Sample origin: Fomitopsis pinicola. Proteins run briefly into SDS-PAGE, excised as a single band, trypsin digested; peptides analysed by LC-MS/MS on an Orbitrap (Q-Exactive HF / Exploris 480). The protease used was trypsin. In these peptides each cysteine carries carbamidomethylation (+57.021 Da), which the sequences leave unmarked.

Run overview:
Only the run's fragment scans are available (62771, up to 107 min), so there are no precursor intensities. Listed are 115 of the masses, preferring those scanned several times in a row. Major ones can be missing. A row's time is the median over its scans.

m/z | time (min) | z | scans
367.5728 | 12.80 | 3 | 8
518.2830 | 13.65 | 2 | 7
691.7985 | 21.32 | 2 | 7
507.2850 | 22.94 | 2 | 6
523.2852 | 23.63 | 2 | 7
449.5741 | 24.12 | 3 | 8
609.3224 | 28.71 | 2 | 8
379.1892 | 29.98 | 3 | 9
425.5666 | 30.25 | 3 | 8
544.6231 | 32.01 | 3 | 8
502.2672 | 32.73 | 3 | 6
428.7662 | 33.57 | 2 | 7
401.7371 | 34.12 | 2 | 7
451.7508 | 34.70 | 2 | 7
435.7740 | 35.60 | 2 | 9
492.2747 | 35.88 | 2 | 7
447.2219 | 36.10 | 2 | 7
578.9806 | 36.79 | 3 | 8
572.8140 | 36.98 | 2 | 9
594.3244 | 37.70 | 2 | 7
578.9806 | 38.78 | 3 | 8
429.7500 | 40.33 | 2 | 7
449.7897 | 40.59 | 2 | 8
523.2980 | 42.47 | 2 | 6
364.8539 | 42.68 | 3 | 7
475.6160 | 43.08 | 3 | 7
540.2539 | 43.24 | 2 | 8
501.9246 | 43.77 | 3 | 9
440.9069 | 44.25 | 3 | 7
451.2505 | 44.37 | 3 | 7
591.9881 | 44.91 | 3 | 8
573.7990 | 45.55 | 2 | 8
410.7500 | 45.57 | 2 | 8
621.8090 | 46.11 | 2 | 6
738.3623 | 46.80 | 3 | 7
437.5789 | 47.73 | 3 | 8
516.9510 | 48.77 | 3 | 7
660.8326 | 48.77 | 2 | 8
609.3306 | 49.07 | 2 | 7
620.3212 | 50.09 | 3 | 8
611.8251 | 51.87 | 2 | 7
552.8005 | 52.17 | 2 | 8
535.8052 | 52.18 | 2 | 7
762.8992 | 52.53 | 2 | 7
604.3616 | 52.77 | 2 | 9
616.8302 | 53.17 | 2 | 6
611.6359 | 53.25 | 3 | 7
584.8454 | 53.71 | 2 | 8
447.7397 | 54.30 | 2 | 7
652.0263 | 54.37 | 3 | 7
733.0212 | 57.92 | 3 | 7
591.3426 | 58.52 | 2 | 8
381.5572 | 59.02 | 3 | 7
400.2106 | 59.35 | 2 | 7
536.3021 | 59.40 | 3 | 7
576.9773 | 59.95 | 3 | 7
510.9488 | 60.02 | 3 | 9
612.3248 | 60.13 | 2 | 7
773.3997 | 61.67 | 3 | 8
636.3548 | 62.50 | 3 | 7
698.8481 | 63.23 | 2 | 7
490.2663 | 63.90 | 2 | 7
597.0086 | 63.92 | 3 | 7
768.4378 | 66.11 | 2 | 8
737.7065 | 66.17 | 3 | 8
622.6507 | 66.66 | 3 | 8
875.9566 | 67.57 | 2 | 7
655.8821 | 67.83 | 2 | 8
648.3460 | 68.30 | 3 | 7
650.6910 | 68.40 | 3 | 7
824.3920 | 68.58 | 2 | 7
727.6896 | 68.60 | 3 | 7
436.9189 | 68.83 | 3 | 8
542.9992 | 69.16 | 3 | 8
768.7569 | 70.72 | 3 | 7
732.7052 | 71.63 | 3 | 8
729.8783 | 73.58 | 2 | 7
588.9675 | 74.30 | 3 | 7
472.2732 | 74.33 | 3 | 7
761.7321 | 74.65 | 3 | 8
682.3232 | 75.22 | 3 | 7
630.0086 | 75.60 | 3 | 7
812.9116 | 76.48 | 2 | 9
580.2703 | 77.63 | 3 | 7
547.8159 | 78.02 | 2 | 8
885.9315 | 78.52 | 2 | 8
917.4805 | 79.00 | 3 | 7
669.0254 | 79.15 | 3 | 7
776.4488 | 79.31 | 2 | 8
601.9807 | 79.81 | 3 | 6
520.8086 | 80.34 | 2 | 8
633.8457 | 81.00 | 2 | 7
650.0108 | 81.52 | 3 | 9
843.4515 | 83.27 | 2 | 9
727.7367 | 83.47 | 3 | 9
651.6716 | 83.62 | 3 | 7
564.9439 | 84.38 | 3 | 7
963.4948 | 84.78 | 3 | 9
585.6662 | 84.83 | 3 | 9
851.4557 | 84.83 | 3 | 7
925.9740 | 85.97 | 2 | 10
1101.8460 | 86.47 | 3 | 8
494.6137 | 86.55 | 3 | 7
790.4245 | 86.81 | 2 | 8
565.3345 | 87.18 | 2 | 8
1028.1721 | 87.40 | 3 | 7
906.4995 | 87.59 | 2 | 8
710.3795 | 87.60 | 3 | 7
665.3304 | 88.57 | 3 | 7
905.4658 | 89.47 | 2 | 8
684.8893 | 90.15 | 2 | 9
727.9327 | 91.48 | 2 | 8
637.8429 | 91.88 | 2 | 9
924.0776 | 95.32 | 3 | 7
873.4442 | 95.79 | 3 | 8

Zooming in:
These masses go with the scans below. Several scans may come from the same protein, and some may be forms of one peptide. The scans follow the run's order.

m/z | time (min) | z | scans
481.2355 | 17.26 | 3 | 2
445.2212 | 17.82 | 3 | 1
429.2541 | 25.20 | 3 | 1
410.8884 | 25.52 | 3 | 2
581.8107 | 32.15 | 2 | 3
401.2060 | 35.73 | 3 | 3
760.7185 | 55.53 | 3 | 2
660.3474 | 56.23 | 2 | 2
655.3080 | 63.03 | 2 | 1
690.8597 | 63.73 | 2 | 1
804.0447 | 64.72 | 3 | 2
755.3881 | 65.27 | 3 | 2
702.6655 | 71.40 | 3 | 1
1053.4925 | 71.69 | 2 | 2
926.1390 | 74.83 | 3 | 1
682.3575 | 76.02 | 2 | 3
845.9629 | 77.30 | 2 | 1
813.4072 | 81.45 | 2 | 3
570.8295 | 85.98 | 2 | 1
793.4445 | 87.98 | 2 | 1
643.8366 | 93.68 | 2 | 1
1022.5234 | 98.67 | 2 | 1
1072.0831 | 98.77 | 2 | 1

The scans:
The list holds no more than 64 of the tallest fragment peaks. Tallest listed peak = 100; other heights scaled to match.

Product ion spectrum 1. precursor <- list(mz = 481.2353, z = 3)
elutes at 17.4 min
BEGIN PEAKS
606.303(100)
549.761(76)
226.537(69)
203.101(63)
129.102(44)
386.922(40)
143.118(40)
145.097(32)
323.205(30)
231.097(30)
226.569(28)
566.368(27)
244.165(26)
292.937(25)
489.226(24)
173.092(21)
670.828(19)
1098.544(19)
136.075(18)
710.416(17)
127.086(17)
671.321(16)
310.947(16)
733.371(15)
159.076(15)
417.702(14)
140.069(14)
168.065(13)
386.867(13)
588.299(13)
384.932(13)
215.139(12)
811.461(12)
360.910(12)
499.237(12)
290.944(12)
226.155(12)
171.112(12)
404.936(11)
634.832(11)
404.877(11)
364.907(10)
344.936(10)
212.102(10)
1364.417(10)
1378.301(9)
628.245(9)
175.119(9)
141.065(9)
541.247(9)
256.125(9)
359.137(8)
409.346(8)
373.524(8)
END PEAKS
Matched peaks:
175.119: y1
417.702: y7++
499.237: y8++
549.761: y9++
606.303: y10++
670.828: y11++
231.097: b2
541.247: y9-NH3++
203.101: a2
136.075: imm. Y
Peptide: TEITYREESTGR (0.99)
From: Plasma membrane ATPase (FOMPIDRAFT_1025507, S8FCA1, Fomitopsis schrenkii)

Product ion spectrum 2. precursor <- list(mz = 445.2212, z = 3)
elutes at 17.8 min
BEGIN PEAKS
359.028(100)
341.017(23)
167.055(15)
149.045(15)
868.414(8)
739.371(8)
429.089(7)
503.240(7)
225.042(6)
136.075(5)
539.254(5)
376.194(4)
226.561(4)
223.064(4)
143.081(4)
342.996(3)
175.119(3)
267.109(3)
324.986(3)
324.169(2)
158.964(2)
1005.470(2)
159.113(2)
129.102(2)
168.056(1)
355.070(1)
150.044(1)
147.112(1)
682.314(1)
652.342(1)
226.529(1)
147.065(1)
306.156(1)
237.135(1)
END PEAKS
Matched peaks:
175.119: y1
376.194: y3
539.254: y4
652.342: y5
739.371: y6
868.414: y7
1005.470: y8
503.240: y8++
143.081: b2
682.314: b7
136.075: imm. Y
Peptide: AASVHESLYSNR (0.99)
From: Plasma membrane ATPase (FOMPIDRAFT_1025507, S8FCA1, Fomitopsis schrenkii)

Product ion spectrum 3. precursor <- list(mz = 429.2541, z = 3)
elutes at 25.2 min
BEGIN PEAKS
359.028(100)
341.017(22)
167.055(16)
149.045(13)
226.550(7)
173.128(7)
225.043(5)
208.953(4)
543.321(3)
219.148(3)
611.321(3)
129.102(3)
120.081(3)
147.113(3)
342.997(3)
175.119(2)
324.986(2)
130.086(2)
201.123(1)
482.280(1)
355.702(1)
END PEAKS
Matched peaks: none made
Peptide: not identified

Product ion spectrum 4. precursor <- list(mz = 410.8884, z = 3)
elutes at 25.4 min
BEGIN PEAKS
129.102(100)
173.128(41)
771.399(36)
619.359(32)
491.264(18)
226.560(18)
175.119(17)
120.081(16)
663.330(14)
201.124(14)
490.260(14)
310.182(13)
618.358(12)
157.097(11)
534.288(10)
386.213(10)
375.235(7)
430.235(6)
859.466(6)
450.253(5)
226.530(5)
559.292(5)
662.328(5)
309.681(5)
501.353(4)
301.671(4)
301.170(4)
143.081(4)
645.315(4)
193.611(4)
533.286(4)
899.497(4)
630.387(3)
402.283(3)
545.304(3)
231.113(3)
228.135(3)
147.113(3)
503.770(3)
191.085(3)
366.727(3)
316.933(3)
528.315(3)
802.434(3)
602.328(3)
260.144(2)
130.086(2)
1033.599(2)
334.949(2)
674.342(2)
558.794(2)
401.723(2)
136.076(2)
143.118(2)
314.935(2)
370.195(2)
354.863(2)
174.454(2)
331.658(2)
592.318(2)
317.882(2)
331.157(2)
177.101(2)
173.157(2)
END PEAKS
Matched peaks:
175.119: y1
545.304: y4
674.342: y5
771.399: y6
899.497: y7
450.253: y7++
559.292: y9++
201.124: b2
173.128: a2
Peptide: ISMKPEELQR (0.99)
From: Plasma membrane ATPase (FOMPIDRAFT_1025507, S8FCA1, Fomitopsis schrenkii)

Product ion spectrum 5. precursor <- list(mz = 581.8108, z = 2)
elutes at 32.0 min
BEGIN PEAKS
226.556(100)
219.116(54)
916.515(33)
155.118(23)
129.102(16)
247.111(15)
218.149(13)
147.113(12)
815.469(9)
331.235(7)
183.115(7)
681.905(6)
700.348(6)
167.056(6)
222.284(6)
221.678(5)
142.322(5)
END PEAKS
Matched peaks:
147.113: y1
218.149: y2
331.235: y3
815.469: y8
916.515: y9
247.111: b2
129.102: y1-H2O
183.115: b2-CH4SO
219.116: a2
Peptide: M[+15.9949]VTGDQLAIAK (0.99)
From: Plasma membrane ATPase (FOMPIDRAFT_1025507, S8FCA1, Fomitopsis schrenkii)

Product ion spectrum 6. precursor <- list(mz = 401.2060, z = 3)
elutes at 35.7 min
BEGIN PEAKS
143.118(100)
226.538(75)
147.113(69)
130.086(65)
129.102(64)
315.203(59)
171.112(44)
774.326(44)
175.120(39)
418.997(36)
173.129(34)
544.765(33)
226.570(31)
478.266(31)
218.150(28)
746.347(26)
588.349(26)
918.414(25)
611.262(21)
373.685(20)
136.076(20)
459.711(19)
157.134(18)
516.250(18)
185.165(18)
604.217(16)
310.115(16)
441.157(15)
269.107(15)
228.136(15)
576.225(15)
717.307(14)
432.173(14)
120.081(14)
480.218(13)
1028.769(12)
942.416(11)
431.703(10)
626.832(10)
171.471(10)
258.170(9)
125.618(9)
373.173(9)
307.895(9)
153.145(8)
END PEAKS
Matched peaks:
147.113: y1
218.150: y2
315.203: y3
478.266: y4
373.685: y6++
918.414: y8
459.711: y8++
516.250: y9++
544.765: y10++
171.112: b2
129.102: y1-H2O
130.086: y1-NH3
143.118: a2
228.136: internal-GLG
269.107: internal-HM
310.115: internal-GDH
432.173: internal-HMY
441.157: internal-GDHM
136.076: imm. Y
Peptide: LGLGDHMYPAK (0.99)
From: Plasma membrane ATPase (FOMPIDRAFT_1025507, S8FCA1, Fomitopsis schrenkii)

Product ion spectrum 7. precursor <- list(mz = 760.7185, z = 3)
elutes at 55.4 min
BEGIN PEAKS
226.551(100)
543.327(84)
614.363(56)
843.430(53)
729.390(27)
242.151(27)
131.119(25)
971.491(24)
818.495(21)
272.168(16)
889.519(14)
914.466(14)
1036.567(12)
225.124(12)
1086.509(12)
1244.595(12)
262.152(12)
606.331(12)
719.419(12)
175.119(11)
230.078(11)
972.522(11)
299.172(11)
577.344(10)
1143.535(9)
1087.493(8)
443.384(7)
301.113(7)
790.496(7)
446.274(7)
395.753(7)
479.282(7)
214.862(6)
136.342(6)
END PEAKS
Matched peaks:
175.119: y1
262.152: y2
446.274: y4
543.327: y5
272.168: y5++
614.363: y6
729.390: y7
843.430: y8
914.466: y9
971.491: y10
1086.509: y11
1143.535: y12
1244.595: y13
242.151: b2
299.172: b3
606.331: b6
719.419: b7
818.495: b8
889.519: b9
1036.567: b10
225.124: b2-NH3
790.496: a8
230.078: internal-ND
301.113: internal-AND
Peptide: LQGLGHLVAM[+15.9949]TGDGANDAPALSR (0.99)
From: Plasma membrane ATPase (FOMPIDRAFT_1025507, S8FCA1, Fomitopsis schrenkii)

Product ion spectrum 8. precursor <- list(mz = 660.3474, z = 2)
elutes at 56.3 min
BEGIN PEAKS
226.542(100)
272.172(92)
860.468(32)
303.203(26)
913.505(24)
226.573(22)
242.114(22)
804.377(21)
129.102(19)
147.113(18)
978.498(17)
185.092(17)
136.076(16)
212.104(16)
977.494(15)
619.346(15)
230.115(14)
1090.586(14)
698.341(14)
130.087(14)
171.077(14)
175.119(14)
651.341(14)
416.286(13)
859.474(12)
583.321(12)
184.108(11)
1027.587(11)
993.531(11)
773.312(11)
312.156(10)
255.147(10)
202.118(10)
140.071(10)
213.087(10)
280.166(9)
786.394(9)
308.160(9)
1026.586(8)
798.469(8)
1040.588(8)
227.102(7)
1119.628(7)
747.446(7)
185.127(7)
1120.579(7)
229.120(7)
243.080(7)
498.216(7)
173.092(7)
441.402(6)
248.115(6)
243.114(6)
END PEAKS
Matched peaks:
147.113: y1
303.203: y3
416.286: y4
747.446: y7
977.494: y9
1090.586: y10
230.115: b2
129.102: y1-H2O
130.087: y1-NH3
798.469: y8-CH4SO
913.505: y9-CH4SO
1026.586: y10-CH4SO
212.104: b2-H2O
213.087: b2-NH3
773.312: b7-H2O
202.118: a2
651.341: parent-H2O++
978.498: y9 isotope
Peptide: QTIDDAM[+15.9949]LLGVK (0.99)
From: Plasma membrane ATPase (FOMPIDRAFT_1025507, S8FCA1, Fomitopsis schrenkii)

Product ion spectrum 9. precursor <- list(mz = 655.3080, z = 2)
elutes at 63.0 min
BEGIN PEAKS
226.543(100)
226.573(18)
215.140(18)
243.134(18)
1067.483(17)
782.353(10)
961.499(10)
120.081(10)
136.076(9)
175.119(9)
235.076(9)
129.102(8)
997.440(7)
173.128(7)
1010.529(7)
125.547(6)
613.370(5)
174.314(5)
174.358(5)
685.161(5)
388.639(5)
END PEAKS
Matched peaks:
175.119: y1
782.353: y6
1067.483: y9
243.134: b2
215.140: a2
120.081: imm. F
Peptide: LEADVEEFAMR (0.90)
From: Plasma membrane ATPase (FOMPIDRAFT_1025507, S8FCA1, Fomitopsis schrenkii)

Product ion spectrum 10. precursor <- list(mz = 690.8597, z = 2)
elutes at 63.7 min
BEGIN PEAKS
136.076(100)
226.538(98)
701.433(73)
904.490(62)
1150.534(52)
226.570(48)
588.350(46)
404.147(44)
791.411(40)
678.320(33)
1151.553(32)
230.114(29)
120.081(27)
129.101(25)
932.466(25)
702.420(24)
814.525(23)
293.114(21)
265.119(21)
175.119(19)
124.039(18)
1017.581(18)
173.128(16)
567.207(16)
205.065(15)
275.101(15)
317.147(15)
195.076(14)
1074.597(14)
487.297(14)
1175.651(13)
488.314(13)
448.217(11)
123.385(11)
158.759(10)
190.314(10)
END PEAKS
Matched peaks:
175.119: y1
678.320: y5
791.411: y6
904.490: y7
1017.581: y8
1074.597: y9
1175.651: y10
205.065: b2
Peptide: GM[+15.9949]TGIIIELCTR at M+1 (0.99)
From: Plasma membrane ATPase (FOMPIDRAFT_1025507, S8FCA1, Fomitopsis schrenkii)

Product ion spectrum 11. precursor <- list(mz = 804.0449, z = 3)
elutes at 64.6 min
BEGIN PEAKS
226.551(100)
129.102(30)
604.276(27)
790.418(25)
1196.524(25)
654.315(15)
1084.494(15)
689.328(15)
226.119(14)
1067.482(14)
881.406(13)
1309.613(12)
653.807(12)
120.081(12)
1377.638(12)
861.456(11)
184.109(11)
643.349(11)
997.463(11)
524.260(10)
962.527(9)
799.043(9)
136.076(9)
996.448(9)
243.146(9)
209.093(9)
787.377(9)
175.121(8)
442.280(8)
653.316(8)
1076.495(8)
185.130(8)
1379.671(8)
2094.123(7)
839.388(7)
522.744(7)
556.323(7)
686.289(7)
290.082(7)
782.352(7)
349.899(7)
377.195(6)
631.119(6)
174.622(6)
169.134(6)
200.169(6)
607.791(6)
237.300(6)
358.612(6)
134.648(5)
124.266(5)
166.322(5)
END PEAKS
Against scan 9, the neutral mass is about 1100.51 Da heavier. Recurring here: scan 9's y1, y6 and y9.
Matched peaks:
175.121: y1
377.195: y3
524.260: y4
653.316: y5
782.352: y6
996.448: y8
1067.482: y9
1196.524: y10
1309.613: y11
1084.494: y18++
243.146: b2
226.119: b2-NH3
120.081: imm. F
Peptide: NKTEEQENKLEADVEEFAMR (0.99)
From: Plasma membrane ATPase (FOMPIDRAFT_1025507, S8FCA1, Fomitopsis schrenkii)

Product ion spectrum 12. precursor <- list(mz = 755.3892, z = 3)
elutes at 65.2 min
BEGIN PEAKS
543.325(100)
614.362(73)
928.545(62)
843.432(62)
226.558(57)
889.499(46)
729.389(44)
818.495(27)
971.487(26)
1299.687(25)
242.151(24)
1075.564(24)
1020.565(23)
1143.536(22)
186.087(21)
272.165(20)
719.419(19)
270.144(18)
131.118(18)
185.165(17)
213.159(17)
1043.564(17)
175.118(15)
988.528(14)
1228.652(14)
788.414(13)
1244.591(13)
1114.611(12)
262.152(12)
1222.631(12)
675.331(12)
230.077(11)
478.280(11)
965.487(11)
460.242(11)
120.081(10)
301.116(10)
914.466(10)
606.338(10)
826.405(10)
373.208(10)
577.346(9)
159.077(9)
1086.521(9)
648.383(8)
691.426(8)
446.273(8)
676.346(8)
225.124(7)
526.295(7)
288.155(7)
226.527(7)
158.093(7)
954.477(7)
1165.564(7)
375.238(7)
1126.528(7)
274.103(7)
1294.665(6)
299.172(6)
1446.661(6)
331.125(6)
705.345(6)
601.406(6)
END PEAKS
Compared with scan 7, this peptide measures about 15.99 Da lighter. Shared peaks include scan 7's y6, y7, y8, y9, y10, y11, y12 and y13. Moved by the same mass: that scan's b10 to 1020.565.
Matched peaks:
175.118: y1
262.152: y2
375.238: y3
446.273: y4
543.325: y5
272.165: y5++
614.362: y6
729.389: y7
843.432: y8
914.466: y9
971.487: y10
1086.521: y11
1143.536: y12
1244.591: y13
1446.661: y15
242.151: b2
299.172: b3
606.338: b6
719.419: b7
818.495: b8
1020.565: b10
158.093: y1-NH3
526.295: y5-NH3
826.405: y8-NH3
954.477: y10-NH3
1126.528: y12-NH3
225.124: b2-NH3
691.426: a7
159.077: internal-TG
185.165: internal-LV-CO
186.087: internal-QG
213.159: internal-LV
230.077: internal-ND
274.103: internal-TGD
301.116: internal-AND
331.125: internal-TGDG
Peptide: LQGLGHLVAMTGDGANDAPALSR (0.99)
From: Plasma membrane ATPase (FOMPIDRAFT_1025507, S8FCA1, Fomitopsis schrenkii)
Further peaks fit a co-eluting peptide: SSLFSVTLSQSPEK [z=2] - b3 288.155, y3 373.208, y4 460.242, y6 675.331, y7 788.414, y9 988.528, y10 1075.564, y11 1222.631

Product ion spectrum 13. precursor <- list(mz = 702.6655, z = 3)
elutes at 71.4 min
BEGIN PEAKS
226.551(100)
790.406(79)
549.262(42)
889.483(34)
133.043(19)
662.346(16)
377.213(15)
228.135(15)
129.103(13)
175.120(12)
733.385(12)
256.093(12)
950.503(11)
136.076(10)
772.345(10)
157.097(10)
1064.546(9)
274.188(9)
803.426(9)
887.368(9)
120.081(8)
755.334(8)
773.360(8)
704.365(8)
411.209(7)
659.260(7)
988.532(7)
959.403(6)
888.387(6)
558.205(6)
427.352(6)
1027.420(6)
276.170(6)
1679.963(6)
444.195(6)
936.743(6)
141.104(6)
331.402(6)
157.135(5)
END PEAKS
Matched peaks:
175.120: y1
276.170: y2
377.213: y3
549.262: y5
662.346: y6
733.385: y7
790.406: y8
889.483: y9
988.532: y10
659.260: b6
772.345: b7
887.368: b8
755.334: b7-NH3
129.103: internal-VG-CO
157.097: internal-VG
228.135: internal-VGA
133.043: imm. C(cam)
Peptide: TENQDAIDACVVGALGDTTR (0.99)
From: Plasma membrane ATPase (FOMPIDRAFT_1025507, S8FCA1, Fomitopsis schrenkii)

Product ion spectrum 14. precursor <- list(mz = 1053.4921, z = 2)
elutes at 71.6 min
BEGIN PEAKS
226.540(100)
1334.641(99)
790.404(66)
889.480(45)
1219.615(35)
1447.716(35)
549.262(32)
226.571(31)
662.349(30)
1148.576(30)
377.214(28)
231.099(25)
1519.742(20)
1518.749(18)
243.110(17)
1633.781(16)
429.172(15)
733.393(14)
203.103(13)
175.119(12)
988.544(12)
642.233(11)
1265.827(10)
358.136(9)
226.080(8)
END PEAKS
The same neutral mass as scan 13, at another charge and at about the same time. Shared peaks include that scan's y1, y3, y5, y6, y7, y8, y9 and y10.
Matched peaks:
175.119: y1
377.214: y3
549.262: y5
662.349: y6
733.393: y7
790.404: y8
889.480: y9
988.544: y10
1148.576: y11
1219.615: y12
1334.641: y13
1447.716: y14
1518.749: y15
1633.781: y16
231.099: b2
642.233: b6-NH3
203.103: a2
243.110: internal-NQ
358.136: internal-NQD
429.172: internal-NQDA
1519.742: y15 isotope
Peptide: TENQDAIDACVVGALGDTTR (0.99)
From: Plasma membrane ATPase (FOMPIDRAFT_1025507, S8FCA1, Fomitopsis schrenkii)

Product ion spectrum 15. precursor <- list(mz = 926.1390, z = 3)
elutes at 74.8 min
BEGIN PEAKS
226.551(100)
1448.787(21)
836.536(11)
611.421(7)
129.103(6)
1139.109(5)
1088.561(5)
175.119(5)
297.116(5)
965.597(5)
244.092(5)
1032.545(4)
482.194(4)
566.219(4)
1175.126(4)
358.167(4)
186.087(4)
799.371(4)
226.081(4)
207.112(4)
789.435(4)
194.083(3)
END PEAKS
Matched peaks: none made
Peptide: not identified

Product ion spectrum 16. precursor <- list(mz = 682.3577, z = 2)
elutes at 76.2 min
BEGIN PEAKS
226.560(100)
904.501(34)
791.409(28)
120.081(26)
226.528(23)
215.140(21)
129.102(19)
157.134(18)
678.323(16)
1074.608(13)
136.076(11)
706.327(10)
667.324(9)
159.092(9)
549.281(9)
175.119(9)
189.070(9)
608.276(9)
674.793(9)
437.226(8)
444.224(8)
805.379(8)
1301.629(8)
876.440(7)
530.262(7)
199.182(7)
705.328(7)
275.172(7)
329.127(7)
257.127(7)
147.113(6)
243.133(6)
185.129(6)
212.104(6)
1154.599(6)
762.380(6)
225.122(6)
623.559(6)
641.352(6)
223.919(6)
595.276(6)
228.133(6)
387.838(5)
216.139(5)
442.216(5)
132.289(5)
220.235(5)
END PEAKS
Matched peaks:
175.119: y1
549.281: y4
678.323: y5
791.409: y6
904.501: y7
1074.608: y9
189.070: b2
329.127: b4-H2O
442.216: b5-H2O
Peptide: GMTGIIIELCTR (0.99)
From: Plasma membrane ATPase (FOMPIDRAFT_1025507, S8FCA1, Fomitopsis schrenkii)

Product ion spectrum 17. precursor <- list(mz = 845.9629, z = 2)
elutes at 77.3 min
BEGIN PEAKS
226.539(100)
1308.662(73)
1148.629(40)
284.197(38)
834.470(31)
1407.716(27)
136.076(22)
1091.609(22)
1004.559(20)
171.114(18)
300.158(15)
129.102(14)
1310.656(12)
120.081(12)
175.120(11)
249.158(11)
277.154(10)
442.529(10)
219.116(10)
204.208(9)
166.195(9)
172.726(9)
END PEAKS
Matched peaks:
175.120: y1
834.470: y8
1091.609: y11
1148.629: y12
1308.662: y13
1407.716: y14
171.114: b2
284.197: b3
Peptide: VAIVCGSGLSTLASSLR (0.99)
From: Purine nucleoside phosphorylase (FOMPIDRAFT_1022542, S8EE29, Fomitopsis schrenkii)

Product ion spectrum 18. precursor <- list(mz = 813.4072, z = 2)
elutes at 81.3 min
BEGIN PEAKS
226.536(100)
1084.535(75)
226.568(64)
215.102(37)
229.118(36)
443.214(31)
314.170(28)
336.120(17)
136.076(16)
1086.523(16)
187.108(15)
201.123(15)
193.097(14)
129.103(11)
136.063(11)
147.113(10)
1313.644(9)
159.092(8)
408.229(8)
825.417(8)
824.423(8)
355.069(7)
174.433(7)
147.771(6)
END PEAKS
Matched peaks:
147.113: y1
408.229: y4
824.423: y8
1084.535: y10
215.102: b2
314.170: b3
443.214: b4
129.103: y1-H2O
187.108: a2
201.123: internal-SL
229.118: internal-VE
136.076: imm. Y
Peptide: DVVEVPYSSLEGFGK (0.99)
From: Purine nucleoside phosphorylase (FOMPIDRAFT_1022542, S8EE29, Fomitopsis schrenkii)

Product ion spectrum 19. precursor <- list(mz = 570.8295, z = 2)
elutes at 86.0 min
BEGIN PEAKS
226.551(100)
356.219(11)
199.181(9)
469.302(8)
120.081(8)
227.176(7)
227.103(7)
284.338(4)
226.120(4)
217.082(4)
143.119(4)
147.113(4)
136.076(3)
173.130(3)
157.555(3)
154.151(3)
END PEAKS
Matched peaks:
227.176: b2
356.219: b3
469.302: b4
226.120: y2-H2O
227.103: y2-NH3
199.181: a2
Peptide: LIELIVSEQP (0.90)
From: Purine nucleoside phosphorylase (FOMPIDRAFT_1022542, S8EE29, Fomitopsis schrenkii)

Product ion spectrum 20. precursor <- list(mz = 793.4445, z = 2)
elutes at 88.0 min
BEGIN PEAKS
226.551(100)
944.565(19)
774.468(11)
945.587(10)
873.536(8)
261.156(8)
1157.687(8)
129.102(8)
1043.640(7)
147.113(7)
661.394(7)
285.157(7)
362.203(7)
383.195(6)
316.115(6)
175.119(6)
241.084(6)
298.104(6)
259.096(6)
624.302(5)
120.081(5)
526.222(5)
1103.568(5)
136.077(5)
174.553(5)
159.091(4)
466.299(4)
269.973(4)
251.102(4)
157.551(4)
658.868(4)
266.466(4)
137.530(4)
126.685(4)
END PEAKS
Matched peaks:
147.113: y1
261.156: y2
362.203: y3
661.394: y6
774.468: y7
873.536: y8
944.565: y9
1043.640: y10
1157.687: y11
259.096: b2
316.115: b3
129.102: y1-H2O
241.084: b2-H2O
298.104: b3-H2O
526.222: b5-NH3
624.302: b6-H2O
285.157: internal-GLN
Peptide: EEGLNVAVLSLVTNK (0.99)
From: Purine nucleoside phosphorylase (FOMPIDRAFT_1022542, S8EE29, Fomitopsis schrenkii)

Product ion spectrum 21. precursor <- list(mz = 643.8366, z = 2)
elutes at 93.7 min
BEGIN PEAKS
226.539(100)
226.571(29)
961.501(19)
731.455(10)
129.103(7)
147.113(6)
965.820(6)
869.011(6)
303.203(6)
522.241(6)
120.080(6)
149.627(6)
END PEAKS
Matched peaks:
147.113: y1
303.203: y3
731.455: y7
961.501: y9
129.103: y1-H2O
Peptide: [-17.0265]-QTIDDAMLLGVK (0.90)
From: Plasma membrane ATPase (FOMPIDRAFT_1025507, S8FCA1, Fomitopsis schrenkii)

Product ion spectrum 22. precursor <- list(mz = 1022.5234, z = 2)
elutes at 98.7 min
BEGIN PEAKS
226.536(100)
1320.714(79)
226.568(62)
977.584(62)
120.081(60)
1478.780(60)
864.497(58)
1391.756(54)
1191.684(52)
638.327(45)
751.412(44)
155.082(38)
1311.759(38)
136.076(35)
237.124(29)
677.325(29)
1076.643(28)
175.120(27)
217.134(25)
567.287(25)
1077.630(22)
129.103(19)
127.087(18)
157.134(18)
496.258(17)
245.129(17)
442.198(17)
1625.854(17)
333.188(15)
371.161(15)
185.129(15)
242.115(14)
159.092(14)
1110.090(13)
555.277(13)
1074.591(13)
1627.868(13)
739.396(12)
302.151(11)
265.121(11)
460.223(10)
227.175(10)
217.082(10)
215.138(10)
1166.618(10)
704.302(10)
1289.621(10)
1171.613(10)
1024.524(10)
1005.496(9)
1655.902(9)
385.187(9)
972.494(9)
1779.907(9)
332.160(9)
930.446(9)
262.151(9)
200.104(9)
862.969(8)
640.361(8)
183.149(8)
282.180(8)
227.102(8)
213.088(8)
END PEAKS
Matched peaks:
175.120: y1
262.151: y2
333.188: y3
496.258: y4
567.287: y5
638.327: y6
751.412: y7
864.497: y8
977.584: y9
1076.643: y10
1191.684: y11
1320.714: y12
1391.756: y13
1478.780: y14
1625.854: y15
1779.907: y17
265.121: b2
245.129: y2-NH3
237.124: a2
127.087: internal-GP-CO
155.082: internal-GP
157.134: internal-LA-CO
185.129: internal-LA
227.175: internal-IL
302.151: internal-GPF
332.160: internal-PFS
120.081: imm. F
136.076: imm. Y
Peptide: TYGPFSAEDVILLAAYASR (0.99)
From: Plasma membrane ATPase (FOMPIDRAFT_1025507, S8FCA1, Fomitopsis schrenkii)

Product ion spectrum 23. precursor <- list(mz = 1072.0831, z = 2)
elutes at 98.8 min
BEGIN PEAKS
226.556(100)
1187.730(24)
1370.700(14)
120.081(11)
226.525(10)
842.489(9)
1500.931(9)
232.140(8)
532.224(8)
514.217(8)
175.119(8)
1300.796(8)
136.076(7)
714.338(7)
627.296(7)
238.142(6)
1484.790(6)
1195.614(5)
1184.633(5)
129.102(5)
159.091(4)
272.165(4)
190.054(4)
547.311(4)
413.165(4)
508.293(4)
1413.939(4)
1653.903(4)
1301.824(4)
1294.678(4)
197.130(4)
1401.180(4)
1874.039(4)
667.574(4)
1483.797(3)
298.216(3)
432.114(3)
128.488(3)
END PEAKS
Matched peaks:
175.119: y1
232.140: y2
547.311: y5
842.489: y8
1184.633: y12
1370.700: y14
1483.797: y15
1653.903: y17
272.165: b3
120.081: imm. F
1484.790: y15 isotope
Peptide: SALAFGLLGEGN[+0.9840]GIPVVAMLGR (0.80)
From: Purine nucleoside phosphorylase (FOMPIDRAFT_1022542, S8EE29, Fomitopsis schrenkii), if the peptide is right

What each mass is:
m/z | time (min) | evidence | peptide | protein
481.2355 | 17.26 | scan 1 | TEITYREESTGR | Plasma membrane ATPase (S8FCA1)
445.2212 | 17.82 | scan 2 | AASVHESLYSNR | Plasma membrane ATPase (S8FCA1)
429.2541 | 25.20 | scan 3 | unknown | -
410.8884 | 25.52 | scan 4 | ISMKPEELQR | Plasma membrane ATPase (S8FCA1)
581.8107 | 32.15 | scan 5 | M[+15.9949]VTGDQLAIAK | Plasma membrane ATPase (S8FCA1)
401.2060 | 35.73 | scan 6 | LGLGDHMYPAK | Plasma membrane ATPase (S8FCA1)
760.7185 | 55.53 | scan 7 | LQGLGHLVAM[+15.9949]TGDGANDAPALSR | Plasma membrane ATPase (S8FCA1)
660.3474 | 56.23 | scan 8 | QTIDDAM[+15.9949]LLGVK | Plasma membrane ATPase (S8FCA1)
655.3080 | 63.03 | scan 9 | LEADVEEFAMR | Plasma membrane ATPase (S8FCA1)
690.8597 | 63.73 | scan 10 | GM[+15.9949]TGIIIELCTR at M+1 | Plasma membrane ATPase (S8FCA1)
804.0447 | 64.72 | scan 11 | NKTEEQENKLEADVEEFAMR | Plasma membrane ATPase (S8FCA1)
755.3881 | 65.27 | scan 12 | LQGLGHLVAMTGDGANDAPALSR | Plasma membrane ATPase (S8FCA1)
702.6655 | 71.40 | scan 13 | TENQDAIDACVVGALGDTTR | Plasma membrane ATPase (S8FCA1)
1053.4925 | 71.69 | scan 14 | TENQDAIDACVVGALGDTTR | Plasma membrane ATPase (S8FCA1)
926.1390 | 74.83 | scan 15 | unknown | -
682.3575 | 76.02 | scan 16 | GMTGIIIELCTR | Plasma membrane ATPase (S8FCA1)
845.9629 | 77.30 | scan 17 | VAIVCGSGLSTLASSLR | Purine nucleoside phosphorylase (S8EE29)
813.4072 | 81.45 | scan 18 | DVVEVPYSSLEGFGK | Purine nucleoside phosphorylase (S8EE29)
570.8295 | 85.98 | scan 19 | LIELIVSEQP | Purine nucleoside phosphorylase (S8EE29)
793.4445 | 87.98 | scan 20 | EEGLNVAVLSLVTNK | Purine nucleoside phosphorylase (S8EE29)
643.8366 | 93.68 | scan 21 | [-17.0265]-QTIDDAMLLGVK | Plasma membrane ATPase (S8FCA1)
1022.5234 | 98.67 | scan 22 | TYGPFSAEDVILLAAYASR | Plasma membrane ATPase (S8FCA1)
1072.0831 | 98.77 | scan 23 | SALAFGLLGEGN[+0.9840]GIPVVAMLGR (uncertain) | Purine nucleoside phosphorylase (S8EE29), if the peptide is right

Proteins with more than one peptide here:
- Scans 1, 2, 4, 5, 6, 7, 8, 9, 10, 11, 12, 13, 14, 16, 21 and 22: 12 peptides of Plasma membrane ATPase (FOMPIDRAFT_1025507, S8FCA1, Fomitopsis schrenkii). These scans cover residues 405-443, 463-474, 481-512, 554-565, 568-578, 584-594, 634-656, 942-953 and 970-979 of its 1001 residues.
- Scans 17, 18, 19 and 20: 4 peptides of Purine nucleoside phosphorylase (FOMPIDRAFT_1022542, S8EE29, Fomitopsis schrenkii). These scans cover residues 37-68, 243-257 and 310-319 of its 319 residues. Scan 23 may belong here too.